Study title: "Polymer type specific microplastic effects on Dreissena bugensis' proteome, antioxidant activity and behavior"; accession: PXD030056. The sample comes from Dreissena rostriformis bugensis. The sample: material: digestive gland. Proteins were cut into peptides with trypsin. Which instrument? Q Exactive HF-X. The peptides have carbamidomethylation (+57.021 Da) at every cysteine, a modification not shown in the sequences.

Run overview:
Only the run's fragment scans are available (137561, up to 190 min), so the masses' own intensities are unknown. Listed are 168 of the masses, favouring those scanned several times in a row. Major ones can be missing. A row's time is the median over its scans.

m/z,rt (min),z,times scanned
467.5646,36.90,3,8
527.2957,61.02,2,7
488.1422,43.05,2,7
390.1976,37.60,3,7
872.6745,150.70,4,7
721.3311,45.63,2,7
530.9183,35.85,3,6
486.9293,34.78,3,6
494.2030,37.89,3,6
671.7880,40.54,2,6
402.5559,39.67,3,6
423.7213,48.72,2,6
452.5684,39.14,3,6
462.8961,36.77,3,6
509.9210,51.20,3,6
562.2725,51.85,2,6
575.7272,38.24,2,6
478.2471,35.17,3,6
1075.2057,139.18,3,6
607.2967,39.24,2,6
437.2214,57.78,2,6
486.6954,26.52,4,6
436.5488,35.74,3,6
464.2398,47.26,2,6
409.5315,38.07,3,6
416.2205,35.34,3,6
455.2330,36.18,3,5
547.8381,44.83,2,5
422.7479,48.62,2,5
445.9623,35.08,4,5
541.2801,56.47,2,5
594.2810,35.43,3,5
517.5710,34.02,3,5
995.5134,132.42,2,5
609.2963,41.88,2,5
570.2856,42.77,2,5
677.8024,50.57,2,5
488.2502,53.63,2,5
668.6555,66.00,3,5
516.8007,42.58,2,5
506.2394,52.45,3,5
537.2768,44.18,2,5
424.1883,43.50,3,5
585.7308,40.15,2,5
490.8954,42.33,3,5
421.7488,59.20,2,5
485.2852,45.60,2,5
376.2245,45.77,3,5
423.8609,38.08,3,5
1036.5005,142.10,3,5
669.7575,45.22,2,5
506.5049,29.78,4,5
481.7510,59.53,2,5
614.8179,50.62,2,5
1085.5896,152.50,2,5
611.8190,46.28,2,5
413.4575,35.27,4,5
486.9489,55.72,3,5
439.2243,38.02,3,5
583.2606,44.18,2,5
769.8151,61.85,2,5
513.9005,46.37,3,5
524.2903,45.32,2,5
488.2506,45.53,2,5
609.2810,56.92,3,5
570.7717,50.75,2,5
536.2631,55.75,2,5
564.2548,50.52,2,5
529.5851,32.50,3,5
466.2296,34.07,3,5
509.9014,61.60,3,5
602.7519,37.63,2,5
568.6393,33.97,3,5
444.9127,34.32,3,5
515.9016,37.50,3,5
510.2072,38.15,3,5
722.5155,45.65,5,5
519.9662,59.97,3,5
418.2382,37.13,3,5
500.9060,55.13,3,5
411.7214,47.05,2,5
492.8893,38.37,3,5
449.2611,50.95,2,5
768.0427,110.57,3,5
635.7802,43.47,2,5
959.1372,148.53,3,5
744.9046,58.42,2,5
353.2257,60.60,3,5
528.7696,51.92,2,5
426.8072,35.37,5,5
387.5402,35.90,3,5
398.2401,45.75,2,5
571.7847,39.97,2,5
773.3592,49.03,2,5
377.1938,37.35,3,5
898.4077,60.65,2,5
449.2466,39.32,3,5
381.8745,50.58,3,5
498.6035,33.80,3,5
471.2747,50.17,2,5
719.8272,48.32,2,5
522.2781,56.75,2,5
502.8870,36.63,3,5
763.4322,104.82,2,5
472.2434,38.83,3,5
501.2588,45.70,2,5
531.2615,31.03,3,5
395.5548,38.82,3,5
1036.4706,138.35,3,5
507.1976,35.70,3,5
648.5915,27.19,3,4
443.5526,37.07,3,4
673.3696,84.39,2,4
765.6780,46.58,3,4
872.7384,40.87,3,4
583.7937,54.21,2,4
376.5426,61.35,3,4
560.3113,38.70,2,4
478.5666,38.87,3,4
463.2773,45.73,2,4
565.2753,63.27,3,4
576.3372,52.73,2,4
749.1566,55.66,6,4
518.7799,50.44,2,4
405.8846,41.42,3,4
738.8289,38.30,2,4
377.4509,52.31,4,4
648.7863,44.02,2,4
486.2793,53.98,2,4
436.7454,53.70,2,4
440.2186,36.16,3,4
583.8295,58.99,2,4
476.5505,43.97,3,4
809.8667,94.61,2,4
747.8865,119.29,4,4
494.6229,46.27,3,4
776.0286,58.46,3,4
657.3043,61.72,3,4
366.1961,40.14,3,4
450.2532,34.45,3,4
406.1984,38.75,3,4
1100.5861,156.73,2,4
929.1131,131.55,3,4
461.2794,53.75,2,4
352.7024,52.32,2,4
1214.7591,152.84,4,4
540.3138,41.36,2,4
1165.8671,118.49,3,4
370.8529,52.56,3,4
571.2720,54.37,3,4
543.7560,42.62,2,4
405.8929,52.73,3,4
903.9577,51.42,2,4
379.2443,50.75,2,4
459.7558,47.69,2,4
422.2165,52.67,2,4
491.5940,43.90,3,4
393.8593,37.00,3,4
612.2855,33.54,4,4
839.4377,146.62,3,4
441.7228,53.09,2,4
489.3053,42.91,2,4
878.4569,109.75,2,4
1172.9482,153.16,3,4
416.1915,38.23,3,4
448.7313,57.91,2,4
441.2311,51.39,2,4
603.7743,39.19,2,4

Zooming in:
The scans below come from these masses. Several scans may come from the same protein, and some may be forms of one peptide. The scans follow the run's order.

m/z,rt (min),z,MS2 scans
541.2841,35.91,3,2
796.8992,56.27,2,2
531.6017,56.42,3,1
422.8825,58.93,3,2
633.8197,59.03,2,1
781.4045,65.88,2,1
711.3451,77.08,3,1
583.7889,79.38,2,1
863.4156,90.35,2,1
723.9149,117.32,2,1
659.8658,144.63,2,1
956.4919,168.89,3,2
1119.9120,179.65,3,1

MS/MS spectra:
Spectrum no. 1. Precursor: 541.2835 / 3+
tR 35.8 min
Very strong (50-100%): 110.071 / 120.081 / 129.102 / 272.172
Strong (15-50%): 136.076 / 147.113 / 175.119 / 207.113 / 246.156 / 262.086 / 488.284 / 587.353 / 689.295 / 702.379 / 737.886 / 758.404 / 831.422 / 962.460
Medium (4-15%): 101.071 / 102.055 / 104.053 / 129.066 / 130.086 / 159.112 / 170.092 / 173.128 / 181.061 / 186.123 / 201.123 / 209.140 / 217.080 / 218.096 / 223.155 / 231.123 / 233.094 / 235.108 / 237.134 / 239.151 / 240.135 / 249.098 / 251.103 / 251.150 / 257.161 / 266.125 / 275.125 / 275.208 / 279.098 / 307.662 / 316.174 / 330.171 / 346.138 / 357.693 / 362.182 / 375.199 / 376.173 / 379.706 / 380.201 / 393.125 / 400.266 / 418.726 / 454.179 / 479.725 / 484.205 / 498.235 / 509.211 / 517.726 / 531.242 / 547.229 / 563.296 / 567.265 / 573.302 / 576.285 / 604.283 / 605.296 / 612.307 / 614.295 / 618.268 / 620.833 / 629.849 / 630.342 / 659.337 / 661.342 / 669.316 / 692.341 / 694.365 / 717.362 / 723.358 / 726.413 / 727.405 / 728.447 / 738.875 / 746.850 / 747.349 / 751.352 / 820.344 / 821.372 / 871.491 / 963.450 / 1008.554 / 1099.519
Fragment ions: y1 +K = 147.11, y2 +K = 275.21, y6 = 758.40, y6²⁺ = 379.71, y7 +L = 871.49, y8 +H = 1008.55, y9²⁺ +H = 573.30, y10²⁺ +L = 629.85, y11²⁺ +E = 694.37, y12²⁺ +S = 737.89, b2 +FS = 235.11, b5 +ELH = 614.30, b6 +H = 751.35, y1-H2O = 129.10, y1-NH3 = 130.09, b3-H2O = 346.14, a2 = 207.11, a6 = 723.36, int PEEQ = 484.21, immonium Q = 101.07, immonium E = 102.06, immonium H = 110.07, immonium F = 120.08
Candidates, best first:
- FSELHHLPEEQKK: firm, 99%
From: EF-hand domain-containing protein (DPMN_065613, A0A9D3YSH6, Dreissena polymorpha)

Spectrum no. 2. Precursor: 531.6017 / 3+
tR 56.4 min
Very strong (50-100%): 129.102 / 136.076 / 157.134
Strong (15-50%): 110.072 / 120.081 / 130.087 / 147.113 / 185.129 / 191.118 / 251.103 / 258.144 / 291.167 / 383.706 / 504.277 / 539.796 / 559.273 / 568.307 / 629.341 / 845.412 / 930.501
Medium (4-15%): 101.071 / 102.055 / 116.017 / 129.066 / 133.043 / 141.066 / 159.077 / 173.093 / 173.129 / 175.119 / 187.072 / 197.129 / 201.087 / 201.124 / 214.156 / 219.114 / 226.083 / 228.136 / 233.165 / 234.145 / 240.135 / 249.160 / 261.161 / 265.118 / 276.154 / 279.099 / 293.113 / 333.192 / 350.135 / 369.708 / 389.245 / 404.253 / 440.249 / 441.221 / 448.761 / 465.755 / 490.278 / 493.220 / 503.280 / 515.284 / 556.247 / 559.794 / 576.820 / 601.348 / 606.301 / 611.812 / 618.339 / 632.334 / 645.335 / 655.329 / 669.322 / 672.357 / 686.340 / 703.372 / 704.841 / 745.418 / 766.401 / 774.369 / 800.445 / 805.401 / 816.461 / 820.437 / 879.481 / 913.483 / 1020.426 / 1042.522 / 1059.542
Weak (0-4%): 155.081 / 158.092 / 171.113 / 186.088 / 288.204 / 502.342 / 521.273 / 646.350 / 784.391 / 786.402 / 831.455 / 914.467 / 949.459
Fragment ions: y1 +K = 147.11, y2 +E = 276.15, y3 +L = 389.25, y4 +N = 503.28, y6 +NK = 745.42, y7 +A = 816.46, y8 +N = 930.50, y8²⁺ = 465.76, y9 +E = 1059.54, y10²⁺ +Y = 611.81, y11²⁺ +D = 669.32, y12²⁺ +A = 704.84, b2 +AL = 185.13, y1-H2O = 129.10, y1-NH3 = 130.09, y2-H2O = 258.14, y8-NH3 = 913.48, y9-NH3 = 1042.52, y9-H2O²⁺ = 521.27, a2 = 157.13, int ADY = 350.14, immonium E = 102.06, immonium Y = 136.08
Candidates, best first:
- ALADYENANKNLEK: firm, 99%
From: Sorting nexin/Vps5-like C-terminal domain-containing protein (DPMN_098889, A0A9D4R6S2, Dreissena polymorpha)
Likely interfering peptide: MREIVHIQAGQCGNQIGSK/4 at m/z 532.27, with y2 = 234.15, y3 = 291.17, y4 = 404.25, b5 = 629.34, y6 = 646.35, y7 = 703.37, b6 = 766.40

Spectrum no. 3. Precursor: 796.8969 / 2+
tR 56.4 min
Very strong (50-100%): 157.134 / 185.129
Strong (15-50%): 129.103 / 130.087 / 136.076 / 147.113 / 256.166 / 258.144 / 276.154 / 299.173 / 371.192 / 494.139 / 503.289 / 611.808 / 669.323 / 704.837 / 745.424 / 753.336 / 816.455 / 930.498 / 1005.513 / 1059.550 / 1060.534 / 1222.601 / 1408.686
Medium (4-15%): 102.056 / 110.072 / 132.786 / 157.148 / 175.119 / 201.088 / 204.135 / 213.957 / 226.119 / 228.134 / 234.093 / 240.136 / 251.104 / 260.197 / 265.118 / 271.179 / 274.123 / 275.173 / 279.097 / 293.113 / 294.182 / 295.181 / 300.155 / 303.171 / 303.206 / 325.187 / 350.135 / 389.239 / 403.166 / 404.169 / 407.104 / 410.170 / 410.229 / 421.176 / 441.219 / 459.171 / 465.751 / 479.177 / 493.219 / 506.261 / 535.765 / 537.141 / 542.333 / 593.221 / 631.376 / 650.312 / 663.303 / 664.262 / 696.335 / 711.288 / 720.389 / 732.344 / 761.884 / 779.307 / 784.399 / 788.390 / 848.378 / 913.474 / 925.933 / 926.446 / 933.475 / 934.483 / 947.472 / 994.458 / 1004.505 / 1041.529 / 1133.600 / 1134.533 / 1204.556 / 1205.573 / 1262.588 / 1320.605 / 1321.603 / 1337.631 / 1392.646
Same neutral mass as scan 2, at another charge and at about the same time. Shared peaks include scan 2's y6, y7, y8, y8²⁺, y9, y10²⁺, y11²⁺ and y12²⁺.
Fragment ions: y1 +K = 147.11, y2 +E = 276.15, y3 +L = 389.24, y4 +N = 503.29, y5 +K = 631.38, y6 +N = 745.42, y7 +A = 816.46, y8 +N = 930.50, y8²⁺ = 465.75, y9 +E = 1059.55, y10 +Y = 1222.60, y10²⁺ = 611.81, y11 +D = 1337.63, y11²⁺ = 669.32, y12 +A = 1408.69, y12²⁺ = 704.84, b2 +AL = 185.13, b3 +A = 256.17, b4 +D = 371.19, b6 +YE = 663.30, b8 +NA = 848.38, b11 +NKN = 1204.56, y1-H2O = 129.10, y1-NH3 = 130.09, y2-H2O = 258.14, y8-NH3 = 913.47, y9-H2O = 1041.53, y10-NH3 = 1205.57, y11-NH3 = 1320.61, y12-NH3²⁺ = 696.34, b12-H2O²⁺ = 650.31, a2 = 157.13, p-NH3²⁺ = 788.39, int NL = 228.13, int DY-CO = 251.10, int YE-CO = 265.12, int DY = 279.10, int YE = 293.11, int LAD = 300.16, int ADY = 350.14, int ADYE = 479.18, immonium E = 102.06, immonium Y = 136.08, y11-NH3+i = 1321.60
Candidates, best first:
- ALADYENANKNLEK: firm, 99%
From: Sorting nexin/Vps5-like C-terminal domain-containing protein (DPMN_098889, A0A9D4R6S2, Dreissena polymorpha)

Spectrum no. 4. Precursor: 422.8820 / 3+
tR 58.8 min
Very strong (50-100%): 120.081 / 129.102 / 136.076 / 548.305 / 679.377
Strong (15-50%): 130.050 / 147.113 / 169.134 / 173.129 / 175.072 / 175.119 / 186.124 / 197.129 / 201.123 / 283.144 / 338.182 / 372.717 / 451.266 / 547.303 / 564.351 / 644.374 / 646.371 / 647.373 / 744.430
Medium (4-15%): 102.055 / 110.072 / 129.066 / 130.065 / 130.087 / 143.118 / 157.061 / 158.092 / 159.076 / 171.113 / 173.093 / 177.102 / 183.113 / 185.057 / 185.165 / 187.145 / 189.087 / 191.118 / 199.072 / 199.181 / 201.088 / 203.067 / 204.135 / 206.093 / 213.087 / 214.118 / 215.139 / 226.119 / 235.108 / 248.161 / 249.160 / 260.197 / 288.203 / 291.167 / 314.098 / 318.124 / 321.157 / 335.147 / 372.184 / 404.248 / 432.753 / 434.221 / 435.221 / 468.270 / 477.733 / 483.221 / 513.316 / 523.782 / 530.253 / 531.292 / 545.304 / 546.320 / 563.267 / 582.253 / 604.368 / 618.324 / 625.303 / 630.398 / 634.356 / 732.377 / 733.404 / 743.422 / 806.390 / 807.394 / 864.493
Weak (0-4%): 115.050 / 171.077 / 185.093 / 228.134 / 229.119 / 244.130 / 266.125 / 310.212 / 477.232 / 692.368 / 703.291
Fragment ions: y1 +R = 175.12, y2 +Y = 338.18, y3 +L = 451.27, y4 +L = 564.35, y5 +D = 679.38, y7 +GK = 864.49, y7²⁺ = 432.75, y8²⁺ +A = 468.27, b2 +DS = 203.07, b7 = 703.29, y1-NH3 = 158.09, y2-NH3 = 321.16, y9-H2O²⁺ = 523.78, b2-H2O = 185.06, b3-H2O = 314.10, a2 = 175.07, immonium E = 102.06, immonium Y = 136.08
Candidates, best first:
- DSEAGKDLLYR: firm, 99%
From: Sorting nexin/Vps5-like C-terminal domain-containing protein (DPMN_098889, A0A9D4R6S2, Dreissena polymorpha)

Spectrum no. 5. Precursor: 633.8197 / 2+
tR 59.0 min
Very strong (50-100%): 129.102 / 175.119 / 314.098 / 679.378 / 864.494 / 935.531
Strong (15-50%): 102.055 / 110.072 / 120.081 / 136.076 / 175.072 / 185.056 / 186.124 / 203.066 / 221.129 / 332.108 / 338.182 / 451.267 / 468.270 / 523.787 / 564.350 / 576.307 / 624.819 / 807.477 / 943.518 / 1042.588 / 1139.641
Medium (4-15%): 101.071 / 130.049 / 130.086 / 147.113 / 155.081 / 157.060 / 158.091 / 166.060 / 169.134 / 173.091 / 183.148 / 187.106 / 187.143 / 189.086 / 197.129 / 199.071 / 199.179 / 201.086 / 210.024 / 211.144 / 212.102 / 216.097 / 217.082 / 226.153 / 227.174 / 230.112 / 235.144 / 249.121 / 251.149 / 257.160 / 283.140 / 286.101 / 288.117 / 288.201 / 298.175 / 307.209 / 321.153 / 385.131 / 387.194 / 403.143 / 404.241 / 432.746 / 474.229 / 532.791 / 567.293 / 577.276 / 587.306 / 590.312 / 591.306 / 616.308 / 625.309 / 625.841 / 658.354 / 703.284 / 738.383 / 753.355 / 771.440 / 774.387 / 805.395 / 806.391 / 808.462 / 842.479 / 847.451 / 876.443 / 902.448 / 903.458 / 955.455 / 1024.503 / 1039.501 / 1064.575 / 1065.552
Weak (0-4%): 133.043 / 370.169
The same neutral mass as scan 4, at another charge and at about the same time. The peaks in common include that scan's b7, y1, y2, y3, y4, y5, y7 and y8²⁺.
Fragment ions: y1 +R = 175.12, y2 +Y = 338.18, y3 +L = 451.27, y4 +L = 564.35, y5 +D = 679.38, y6 +K = 807.48, y6²⁺ = 404.24, y7 +G = 864.49, y8 +A = 935.53, y8²⁺ = 468.27, y9 +E = 1064.58, y9²⁺ = 532.79, y10²⁺ +S = 576.31, b2 +DS = 203.07, b3 +E = 332.11, b4 +A = 403.14, b7 +GKD = 703.28, y1-NH3 = 158.09, y2-NH3 = 321.15, y9-H2O²⁺ = 523.79, b2-H2O = 185.06, b3-H2O = 314.10, b4-H2O = 385.13, a2 = 175.07, p-H2O²⁺ = 624.82, p-NH3²⁺ = 625.31, int EA-CO = 173.09, int GK = 186.12, int SE-CO = 189.09, int SE-H2O = 199.07, int LL-CO = 199.18, int EA = 201.09, int SE = 217.08, int LL = 227.17, int AGK = 257.16, int SEA = 288.12, immonium E = 102.06, immonium Y = 136.08
Candidates, best first:
- DSEAGKDLLYR: firm, 99%
From: Sorting nexin/Vps5-like C-terminal domain-containing protein (DPMN_098889, A0A9D4R6S2, Dreissena polymorpha)

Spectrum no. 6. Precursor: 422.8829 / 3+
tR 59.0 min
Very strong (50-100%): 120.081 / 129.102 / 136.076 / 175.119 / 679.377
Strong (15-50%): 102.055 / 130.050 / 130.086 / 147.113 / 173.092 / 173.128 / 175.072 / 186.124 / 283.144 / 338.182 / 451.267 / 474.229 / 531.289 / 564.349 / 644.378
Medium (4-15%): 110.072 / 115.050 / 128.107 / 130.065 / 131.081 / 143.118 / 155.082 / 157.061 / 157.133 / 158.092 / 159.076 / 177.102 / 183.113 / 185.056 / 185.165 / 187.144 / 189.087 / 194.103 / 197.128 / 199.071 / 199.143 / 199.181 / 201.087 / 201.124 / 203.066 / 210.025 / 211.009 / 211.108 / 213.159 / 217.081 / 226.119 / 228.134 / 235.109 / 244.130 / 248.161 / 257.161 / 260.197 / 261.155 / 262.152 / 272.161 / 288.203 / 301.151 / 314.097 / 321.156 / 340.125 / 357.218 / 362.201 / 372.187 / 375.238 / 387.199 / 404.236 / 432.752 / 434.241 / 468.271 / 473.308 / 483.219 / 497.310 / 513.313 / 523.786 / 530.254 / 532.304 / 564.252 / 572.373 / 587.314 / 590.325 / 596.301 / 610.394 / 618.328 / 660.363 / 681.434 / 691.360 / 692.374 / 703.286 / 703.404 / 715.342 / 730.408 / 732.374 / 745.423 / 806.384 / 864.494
The same neutral mass as scan 5, at another charge and at about the same time. The peaks in common include scan 5's y1, y2, y3, y4, y5, y6²⁺, y7 and y8²⁺.
Fragment ions: y1 +R = 175.12, y2 +Y = 338.18, y3 +L = 451.27, y4 +L = 564.35, y5 +D = 679.38, y6²⁺ +K = 404.24, y7 +G = 864.49, y7²⁺ = 432.75, y8²⁺ +A = 468.27, b2 +DS = 203.07, b7 = 703.29, y1-NH3 = 158.09, y2-NH3 = 321.16, y3-NH3 = 434.24, y9-H2O²⁺ = 523.79, b2-H2O = 185.06, b3-H2O = 314.10, a2 = 175.07, int AGK = 257.16, int GKD = 301.15, int AGKD = 372.19, immonium E = 102.06, immonium Y = 136.08
Candidates, best first:
- DSEAGKDLLYR: firm, 99%
From: Sorting nexin/Vps5-like C-terminal domain-containing protein (DPMN_098889, A0A9D4R6S2, Dreissena polymorpha)

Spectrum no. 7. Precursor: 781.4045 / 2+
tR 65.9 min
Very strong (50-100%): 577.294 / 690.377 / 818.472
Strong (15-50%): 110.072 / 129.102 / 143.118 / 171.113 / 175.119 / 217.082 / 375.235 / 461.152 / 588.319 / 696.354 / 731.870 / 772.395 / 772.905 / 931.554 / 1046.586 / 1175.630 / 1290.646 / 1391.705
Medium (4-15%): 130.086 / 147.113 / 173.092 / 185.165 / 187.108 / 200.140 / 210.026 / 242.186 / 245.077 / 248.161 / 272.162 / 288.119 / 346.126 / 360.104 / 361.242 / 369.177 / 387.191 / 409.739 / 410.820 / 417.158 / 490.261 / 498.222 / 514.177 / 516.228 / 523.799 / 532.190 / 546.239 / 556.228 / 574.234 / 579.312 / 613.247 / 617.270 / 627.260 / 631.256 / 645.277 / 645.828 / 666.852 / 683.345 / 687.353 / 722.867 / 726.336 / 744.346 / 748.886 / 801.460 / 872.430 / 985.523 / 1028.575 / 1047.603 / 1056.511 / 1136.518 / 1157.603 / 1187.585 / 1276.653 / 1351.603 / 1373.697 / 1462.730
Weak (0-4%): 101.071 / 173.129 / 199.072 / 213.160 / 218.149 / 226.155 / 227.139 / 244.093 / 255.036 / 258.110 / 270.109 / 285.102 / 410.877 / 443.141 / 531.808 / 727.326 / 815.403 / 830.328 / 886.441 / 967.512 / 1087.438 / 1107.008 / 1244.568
Fragment ions: y1 +R = 175.12, y3 +TV = 375.24, y4 +D = 490.26, y5 +S = 577.29, y6 +L = 690.38, y7 +K = 818.47, y7²⁺ = 409.74, y8 +L = 931.55, y9 +D = 1046.59, y9²⁺ = 523.80, y10 +E = 1175.63, y10²⁺ = 588.32, y11 +D = 1290.65, y11²⁺ = 645.83, y12 +T = 1391.71, y12²⁺ = 696.35, y13 +A = 1462.73, y13²⁺ = 731.87, b2 +VA = 171.11, b3 +T = 272.16, b4 +D = 387.19, b5 +E = 516.23, b6 +D = 631.26, b7 +L = 744.35, b8 +K = 872.43, b9 +L = 985.52, b11 +SD = 1187.59, y7-NH3 = 801.46, y9-H2O = 1028.58, y10-H2O = 1157.60, y10-H2O²⁺ = 579.31, y12-H2O = 1373.70, y12-H2O²⁺ = 687.35, y13-H2O²⁺ = 722.87, b4-H2O = 369.18, b5-H2O = 498.22, b6-H2O = 613.25, b7-H2O = 726.34, b9-H2O = 967.51, a2 = 143.12, p-H2O²⁺ = 772.40, p-NH3²⁺ = 772.91, int AT = 173.09, int TD-H2O = 199.07, int TD = 217.08, int LK = 242.19, int DE = 245.08, int ATD-H2O = 270.11, int ATD = 288.12, int TDE = 346.13, int DED = 360.10, int TDED = 461.15
Candidates, best first:
- VATDEDLKLSDTVR: firm, 99%
From: Sorting nexin/Vps5-like C-terminal domain-containing protein (DPMN_098889, A0A9D4R6S2, Dreissena polymorpha)

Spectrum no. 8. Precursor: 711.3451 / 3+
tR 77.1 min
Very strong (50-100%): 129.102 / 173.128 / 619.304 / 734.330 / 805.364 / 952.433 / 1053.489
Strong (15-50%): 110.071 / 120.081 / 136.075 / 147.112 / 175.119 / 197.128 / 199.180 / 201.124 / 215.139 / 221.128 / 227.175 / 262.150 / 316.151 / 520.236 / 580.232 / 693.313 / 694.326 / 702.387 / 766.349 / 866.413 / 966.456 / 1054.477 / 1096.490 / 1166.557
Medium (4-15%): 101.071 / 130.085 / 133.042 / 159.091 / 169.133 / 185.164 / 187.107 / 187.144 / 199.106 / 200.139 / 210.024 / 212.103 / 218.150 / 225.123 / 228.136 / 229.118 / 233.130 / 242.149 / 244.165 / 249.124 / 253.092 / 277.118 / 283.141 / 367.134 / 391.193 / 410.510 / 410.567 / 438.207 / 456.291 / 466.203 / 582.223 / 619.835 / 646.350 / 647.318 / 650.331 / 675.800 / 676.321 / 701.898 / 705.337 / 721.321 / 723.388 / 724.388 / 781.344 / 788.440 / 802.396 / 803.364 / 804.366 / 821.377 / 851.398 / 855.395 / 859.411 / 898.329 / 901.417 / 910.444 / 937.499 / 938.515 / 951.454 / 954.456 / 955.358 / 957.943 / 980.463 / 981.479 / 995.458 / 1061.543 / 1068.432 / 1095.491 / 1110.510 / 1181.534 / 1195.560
Fragment ions: y1 +R = 175.12, y2 +S = 262.15, y3 +E = 391.19, y4 +E = 520.24, y5 +V = 619.30, y6 +D = 734.33, y7 +A = 805.36, y8 +F = 952.43, y9 +T = 1053.49, y10 +I = 1166.56, y14²⁺ = 802.40, y15²⁺ +N = 859.41, b2 +SL = 201.12, b3 +D = 316.15, b7 = 781.34, b9 +GK = 966.46, y17-NH3²⁺ = 957.94, b10-H2O = 1061.54, a2 = 173.13, p-H2O³⁺ = 705.34, int IT-CO = 187.14, int IT-H2O = 197.13, int IT = 215.14, int TF-CO = 221.13, int LD = 229.12, int TF = 249.12, int HD = 253.09, int NHD = 367.13, int HDGK = 438.21, int DVNH = 466.20, immonium H = 110.07, immonium F = 120.08
Candidates, best first:
- SLDVNHDGKITFADVEESR: firm, 99%
From: EF-hand domain-containing protein (DPMN_065613, A0A9D3YSH6, Dreissena polymorpha)

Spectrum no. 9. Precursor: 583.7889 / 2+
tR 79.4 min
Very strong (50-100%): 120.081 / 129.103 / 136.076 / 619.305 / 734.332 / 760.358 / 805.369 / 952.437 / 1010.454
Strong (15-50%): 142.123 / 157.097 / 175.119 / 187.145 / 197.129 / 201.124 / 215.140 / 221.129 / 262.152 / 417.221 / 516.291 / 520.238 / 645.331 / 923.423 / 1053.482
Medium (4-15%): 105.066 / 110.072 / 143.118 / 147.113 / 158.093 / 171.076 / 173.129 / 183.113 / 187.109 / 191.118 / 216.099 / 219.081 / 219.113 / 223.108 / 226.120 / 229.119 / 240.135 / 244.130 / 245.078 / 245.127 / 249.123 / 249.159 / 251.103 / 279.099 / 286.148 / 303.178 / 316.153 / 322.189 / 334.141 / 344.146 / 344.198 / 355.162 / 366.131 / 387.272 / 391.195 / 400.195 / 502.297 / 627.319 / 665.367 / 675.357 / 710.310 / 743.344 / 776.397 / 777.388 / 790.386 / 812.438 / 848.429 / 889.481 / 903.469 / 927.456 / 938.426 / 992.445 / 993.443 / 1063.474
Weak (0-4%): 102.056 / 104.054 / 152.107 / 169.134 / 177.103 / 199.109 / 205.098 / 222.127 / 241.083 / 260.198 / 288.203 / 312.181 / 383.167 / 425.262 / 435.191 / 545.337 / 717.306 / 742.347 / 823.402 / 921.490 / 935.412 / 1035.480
Compared with scan 8, the neutral mass is about 965.45 Da lighter. The peaks in common include scan 8's y2, y3, y4, y5, y6, y7, y8 and y9.
Fragment ions: y1 +R = 175.12, y2 +S = 262.15, y3 +E = 391.20, y4 +E = 520.24, y5 +V = 619.31, y6 +D = 734.33, y7 +A = 805.37, y8 +F = 952.44, y9 +T = 1053.48, b2 +IT = 215.14, y1-NH3 = 158.09, y2-NH3 = 245.13, y6-NH3 = 717.31, y8-NH3 = 935.41, y9-H2O = 1035.48, b2-H2O = 197.13, b3-H2O = 344.20, a2 = 187.15, int FA-CO = 191.12, int VE-CO = 201.12, int FA = 219.11, int TF-CO = 221.13, int VE = 229.12, int TF = 249.12, int FAD = 334.14, int DVE = 344.15, int TFAD = 435.19, immonium E = 102.06, immonium F = 120.08
Candidates, best first:
- ITFADVEESR: firm, 99%
From: EF-hand domain-containing protein (DPMN_065613, A0A9D3YSH6, Dreissena polymorpha)

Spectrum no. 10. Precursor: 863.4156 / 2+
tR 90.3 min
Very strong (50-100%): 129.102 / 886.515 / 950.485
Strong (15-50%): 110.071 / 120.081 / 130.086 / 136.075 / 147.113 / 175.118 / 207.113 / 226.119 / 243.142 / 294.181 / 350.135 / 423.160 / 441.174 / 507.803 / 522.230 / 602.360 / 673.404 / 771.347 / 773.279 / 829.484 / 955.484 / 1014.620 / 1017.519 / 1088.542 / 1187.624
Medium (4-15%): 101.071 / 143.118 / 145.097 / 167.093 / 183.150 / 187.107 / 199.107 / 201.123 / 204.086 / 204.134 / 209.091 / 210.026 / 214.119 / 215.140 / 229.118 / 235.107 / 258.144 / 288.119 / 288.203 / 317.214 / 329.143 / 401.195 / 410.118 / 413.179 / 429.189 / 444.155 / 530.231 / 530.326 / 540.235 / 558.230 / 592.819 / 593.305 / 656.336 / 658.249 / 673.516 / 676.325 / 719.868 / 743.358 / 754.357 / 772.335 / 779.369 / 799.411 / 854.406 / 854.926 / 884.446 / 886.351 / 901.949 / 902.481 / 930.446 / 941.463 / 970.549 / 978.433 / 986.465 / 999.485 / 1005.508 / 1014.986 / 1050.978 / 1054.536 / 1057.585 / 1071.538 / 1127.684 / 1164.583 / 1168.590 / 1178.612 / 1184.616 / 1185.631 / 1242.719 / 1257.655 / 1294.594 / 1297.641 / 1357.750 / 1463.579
Fragment ions: y1 +K = 147.11, y2 +F = 294.18, y5 +TNF = 656.34, y7 +LD = 884.45, y8 +A = 955.48, y10 +NV = 1168.59, y11 +E = 1297.64, b2 +AY = 235.11, b4 +GH = 429.19, b5 +E = 558.23, b7 +NV = 771.35, y1-H2O = 129.10, y1-NH3 = 130.09, b8-NH3²⁺ = 413.18, a2 = 207.11, a4 = 401.20, a5 = 530.23, p-H2O²⁺ = 854.41, immonium H = 110.07, immonium F = 120.08, immonium Y = 136.08
Candidates, best first:
- AYGHENVALDTNFFK: firm, 99%
From: EF-hand domain-containing protein (DPMN_065613, A0A9D3YSH6, Dreissena polymorpha)

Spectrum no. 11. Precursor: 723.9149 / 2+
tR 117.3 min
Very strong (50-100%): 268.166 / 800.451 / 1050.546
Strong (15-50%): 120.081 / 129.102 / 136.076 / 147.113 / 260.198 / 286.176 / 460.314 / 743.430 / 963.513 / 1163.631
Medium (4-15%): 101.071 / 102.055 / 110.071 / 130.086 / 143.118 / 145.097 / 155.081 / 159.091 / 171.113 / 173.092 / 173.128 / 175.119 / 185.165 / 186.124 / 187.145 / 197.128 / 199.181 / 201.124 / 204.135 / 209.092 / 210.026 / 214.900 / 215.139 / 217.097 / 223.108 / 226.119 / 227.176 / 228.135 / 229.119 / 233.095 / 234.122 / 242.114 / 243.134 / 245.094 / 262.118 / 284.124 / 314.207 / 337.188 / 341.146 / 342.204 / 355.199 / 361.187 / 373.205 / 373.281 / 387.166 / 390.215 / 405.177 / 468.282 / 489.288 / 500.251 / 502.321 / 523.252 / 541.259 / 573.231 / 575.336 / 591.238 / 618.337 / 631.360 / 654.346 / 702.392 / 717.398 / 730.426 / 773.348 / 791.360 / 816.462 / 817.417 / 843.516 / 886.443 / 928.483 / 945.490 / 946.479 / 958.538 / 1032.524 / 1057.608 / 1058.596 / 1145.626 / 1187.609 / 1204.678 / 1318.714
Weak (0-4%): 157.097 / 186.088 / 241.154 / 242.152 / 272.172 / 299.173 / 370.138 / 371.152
Fragment ions: y1 +K = 147.11, y2 +I = 260.20, y4 +LE = 502.32, y5 +E = 631.36, y6 +V = 730.43, y7 +L = 843.52, y8 +D = 958.54, y9 +V = 1057.61, y10 +F = 1204.68, y11 +N = 1318.71, b3 +KNF = 390.22, b4 +V = 489.29, b6 +DL = 717.40, b7 +V = 816.46, b8 +E = 945.49, b9 +L = 1058.60, b10 +E = 1187.61, y1-H2O = 129.10, y1-NH3 = 130.09, b2-NH3 = 226.12, b8-NH3 = 928.48, int LVE = 342.20, int NFV = 361.19, immonium E = 102.06, immonium F = 120.08
Candidates, best first:
- KNFVDLVELEIK: firm, 99%
From: Sorting nexin/Vps5-like C-terminal domain-containing protein (DPMN_098889, A0A9D4R6S2, Dreissena polymorpha)

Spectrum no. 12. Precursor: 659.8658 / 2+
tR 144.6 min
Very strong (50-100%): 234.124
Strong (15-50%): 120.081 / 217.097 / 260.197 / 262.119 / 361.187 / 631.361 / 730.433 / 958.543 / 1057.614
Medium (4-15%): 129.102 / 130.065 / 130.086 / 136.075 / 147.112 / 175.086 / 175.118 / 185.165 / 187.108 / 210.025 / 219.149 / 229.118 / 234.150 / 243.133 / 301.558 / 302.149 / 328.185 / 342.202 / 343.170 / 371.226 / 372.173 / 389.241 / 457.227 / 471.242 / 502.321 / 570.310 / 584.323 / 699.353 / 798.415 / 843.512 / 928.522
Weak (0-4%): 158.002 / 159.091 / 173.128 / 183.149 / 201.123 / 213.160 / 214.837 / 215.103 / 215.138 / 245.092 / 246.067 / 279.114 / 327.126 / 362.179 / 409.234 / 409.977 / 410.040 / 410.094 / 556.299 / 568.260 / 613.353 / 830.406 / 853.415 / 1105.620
Against scan 11, the neutral mass is about 128.10 Da lighter. Recurring here: that scan's y1, y2, y4, y5, y6, y7, y8 and y9. Shifted by that mass: that scan's b3 to 262.12 (b2 here), b4 to 361.19 (b3 here).
Fragment ions: y1 +K = 147.11, y2 +I = 260.20, y3 +E = 389.24, y4 +L = 502.32, y5 +E = 631.36, y6 +V = 730.43, y7 +L = 843.51, y8 +D = 958.54, y9 +V = 1057.61, b2 +NF = 262.12, b3 +V = 361.19, y1-H2O = 129.10, y1-NH3 = 130.09, y3-H2O = 371.23, y5-H2O = 613.35, b2-NH3 = 245.09, b3-H2O = 343.17, a2 = 234.12, int LV-CO = 185.17, int VD-CO = 187.11, int DL-CO = 201.12, int LV = 213.16, int VD = 215.10, int EL-CO = 215.14, int DL = 229.12, int EL = 243.13, int VDL = 328.19, int LVE = 342.20, int ELE = 372.17, int DLVE = 457.23, int VELE = 471.24, immonium F = 120.08
Candidates, best first:
- NFVDLVELEIK: firm, 99%
From: Sorting nexin/Vps5-like C-terminal domain-containing protein (DPMN_098889, A0A9D4R6S2, Dreissena polymorpha)

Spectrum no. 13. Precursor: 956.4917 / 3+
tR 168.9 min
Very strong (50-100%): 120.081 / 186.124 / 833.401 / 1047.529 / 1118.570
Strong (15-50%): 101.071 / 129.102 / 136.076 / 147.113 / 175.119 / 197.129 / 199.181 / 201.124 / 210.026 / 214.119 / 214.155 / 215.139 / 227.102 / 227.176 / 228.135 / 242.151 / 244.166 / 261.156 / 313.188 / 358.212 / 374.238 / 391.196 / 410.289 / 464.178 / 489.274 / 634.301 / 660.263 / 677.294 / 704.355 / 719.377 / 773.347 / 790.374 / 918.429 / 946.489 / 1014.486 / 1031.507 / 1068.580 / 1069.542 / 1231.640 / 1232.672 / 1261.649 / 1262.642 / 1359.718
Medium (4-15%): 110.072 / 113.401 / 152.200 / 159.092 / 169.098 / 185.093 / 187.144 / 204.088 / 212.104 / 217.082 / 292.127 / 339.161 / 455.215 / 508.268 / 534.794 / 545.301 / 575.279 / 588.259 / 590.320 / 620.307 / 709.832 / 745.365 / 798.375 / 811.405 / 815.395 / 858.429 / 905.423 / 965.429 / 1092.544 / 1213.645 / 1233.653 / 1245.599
Fragment ions: y1 +K = 147.11, y2 +N = 261.16, y3 +L = 374.24, y4 +D = 489.27, y5 +T = 590.32, y6 +N = 704.36, y7 +E = 833.40, y8 +I = 946.49, y9 +T = 1047.53, y10 +A = 1118.57, y11 +L = 1231.64, y12 +Q = 1359.72, b2 +NV = 214.12, b6 = 677.29, b7 +I = 790.37, b8 +Q = 918.43, b9 +I = 1031.51, y1-H2O = 129.10, y7-H2O = 815.40, y11-H2O = 1213.65, b6-NH3 = 660.26, b7-NH3 = 773.35, b9-NH3 = 1014.49, b12-NH3 = 1245.60, a2 = 186.12, int TI-CO = 187.14, int TI-H2O = 197.13, int IS = 201.12, int IQ-CO = 214.16, int TI = 215.14, int TD = 217.08, int VQ = 228.14, int IQ = 242.15, int SGF = 292.13, int QLA = 313.19, int NYI = 391.20, int ADNY = 464.18, immonium Q = 101.07, immonium F = 120.08, immonium Y = 136.08
Candidates, best first:
- NVADNYIQISSGFVQLATIENTDLNK: good, 90%
From: Sorting nexin/Vps5-like C-terminal domain-containing protein (DPMN_098889, A0A9D4R6S2, Dreissena polymorpha)

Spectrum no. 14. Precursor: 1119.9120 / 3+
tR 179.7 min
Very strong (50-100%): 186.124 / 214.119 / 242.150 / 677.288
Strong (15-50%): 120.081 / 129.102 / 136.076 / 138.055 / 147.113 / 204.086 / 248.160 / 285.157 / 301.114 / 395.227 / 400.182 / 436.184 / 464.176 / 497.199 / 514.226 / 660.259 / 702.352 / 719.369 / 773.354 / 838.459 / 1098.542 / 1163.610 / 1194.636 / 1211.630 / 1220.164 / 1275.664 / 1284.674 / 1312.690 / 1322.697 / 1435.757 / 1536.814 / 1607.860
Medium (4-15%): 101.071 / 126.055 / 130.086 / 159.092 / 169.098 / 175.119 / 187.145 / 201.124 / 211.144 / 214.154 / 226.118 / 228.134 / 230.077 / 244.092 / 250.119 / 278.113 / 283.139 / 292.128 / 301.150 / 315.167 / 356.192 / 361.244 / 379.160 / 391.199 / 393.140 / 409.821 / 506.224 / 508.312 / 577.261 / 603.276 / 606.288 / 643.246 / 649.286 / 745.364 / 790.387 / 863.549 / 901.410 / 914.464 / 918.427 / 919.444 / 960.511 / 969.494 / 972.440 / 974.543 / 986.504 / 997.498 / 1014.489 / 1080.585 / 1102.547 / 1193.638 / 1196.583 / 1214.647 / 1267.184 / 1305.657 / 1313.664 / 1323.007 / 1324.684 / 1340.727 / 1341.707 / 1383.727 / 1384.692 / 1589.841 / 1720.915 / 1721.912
Fragment ions: y1 +K = 147.11, y2 +T = 248.16, y3 +F = 395.23, y4 +I = 508.31, y7 +LNK = 863.55, y10 +NTD = 1193.64, y11 +E = 1322.70, y12 +I = 1435.76, y13 +T = 1536.81, y14 +A = 1607.86, y15 +L = 1720.92, y17²⁺ +VQ = 974.54, y21²⁺ = 1163.61, y22²⁺ +I = 1220.16, y24²⁺ +IQ = 1340.73, b2 +NV = 214.12, b3 +A = 285.16, b4 +D = 400.18, b5 +N = 514.23, b6 +Y = 677.29, b7 +I = 790.39, b8 +Q = 918.43, y1-H2O = 129.10, y1-NH3 = 130.09, y11-NH3 = 1305.66, y14-H2O = 1589.84, y22-NH3²⁺ = 1211.63, y23-NH3²⁺ = 1275.66, b5-NH3 = 497.20, b6-NH3 = 660.26, b7-NH3 = 773.35, b8-NH3 = 901.41, b9-NH3 = 1014.49, a2 = 186.12, int IS = 201.12, int IQ-CO = 214.15, int VQ = 228.13, int DN = 230.08, int IQ = 242.15, int EN = 244.09, int NY-CO = 250.12, int NY = 278.11, int SGF = 292.13, int ADN = 301.11, int SSGF = 379.16, int NYI = 391.20, int DNY = 393.14, int ADNY = 464.18, int DNYI = 506.22, immonium Q = 101.07, immonium F = 120.08, immonium Y = 136.08, y10+i = 1194.64, y15+i = 1721.91
Candidates, best first:
- NVADNYIQISSGFVQLATIENTDLNKIFTK at M+1: firm, 98%
From: Sorting nexin/Vps5-like C-terminal domain-containing protein (DPMN_098889, A0A9D4R6S2, Dreissena polymorpha)

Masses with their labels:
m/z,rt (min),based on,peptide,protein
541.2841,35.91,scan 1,FSELHHLPEEQKK,EF-hand domain-containing protein (A0A9D3YSH6)
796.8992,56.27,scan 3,ALADYENANKNLEK,Sorting nexin/Vps5-like C-terminal domain-containing protein (A0A9D4R6S2)
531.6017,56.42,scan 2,ALADYENANKNLEK,Sorting nexin/Vps5-like C-terminal domain-containing protein (A0A9D4R6S2)
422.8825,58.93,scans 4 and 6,DSEAGKDLLYR,Sorting nexin/Vps5-like C-terminal domain-containing protein (A0A9D4R6S2)
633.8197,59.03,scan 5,DSEAGKDLLYR,Sorting nexin/Vps5-like C-terminal domain-containing protein (A0A9D4R6S2)
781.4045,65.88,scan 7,VATDEDLKLSDTVR,Sorting nexin/Vps5-like C-terminal domain-containing protein (A0A9D4R6S2)
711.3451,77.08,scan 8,SLDVNHDGKITFADVEESR,EF-hand domain-containing protein (A0A9D3YSH6)
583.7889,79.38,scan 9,ITFADVEESR,EF-hand domain-containing protein (A0A9D3YSH6)
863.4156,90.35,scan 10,AYGHENVALDTNFFK,EF-hand domain-containing protein (A0A9D3YSH6)
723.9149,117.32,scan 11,KNFVDLVELEIK,Sorting nexin/Vps5-like C-terminal domain-containing protein (A0A9D4R6S2)
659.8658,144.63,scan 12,NFVDLVELEIK,Sorting nexin/Vps5-like C-terminal domain-containing protein (A0A9D4R6S2)
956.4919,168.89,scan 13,NVADNYIQISSGFVQLATIENTDLNK,Sorting nexin/Vps5-like C-terminal domain-containing protein (A0A9D4R6S2)
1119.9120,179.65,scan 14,NVADNYIQISSGFVQLATIENTDLNKIFTK at M+1,Sorting nexin/Vps5-like C-terminal domain-containing protein (A0A9D4R6S2)

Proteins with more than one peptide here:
- Scans 1, 8, 9 and 10: 4 peptides of EF-hand domain-containing protein (DPMN_065613, A0A9D3YSH6, Dreissena polymorpha). These scans cover residues 16-34, 37-49 and 125-139 of its 180 residues.
- Scans 2, 3, 4, 5, 6, 7, 11, 12, 13 and 14: 7 peptides of Sorting nexin/Vps5-like C-terminal domain-containing protein (DPMN_098889, A0A9D4R6S2, Dreissena polymorpha). These scans cover residues 68-97, 112-125, 130-140, 144-157 and 203-214 of its 234 residues.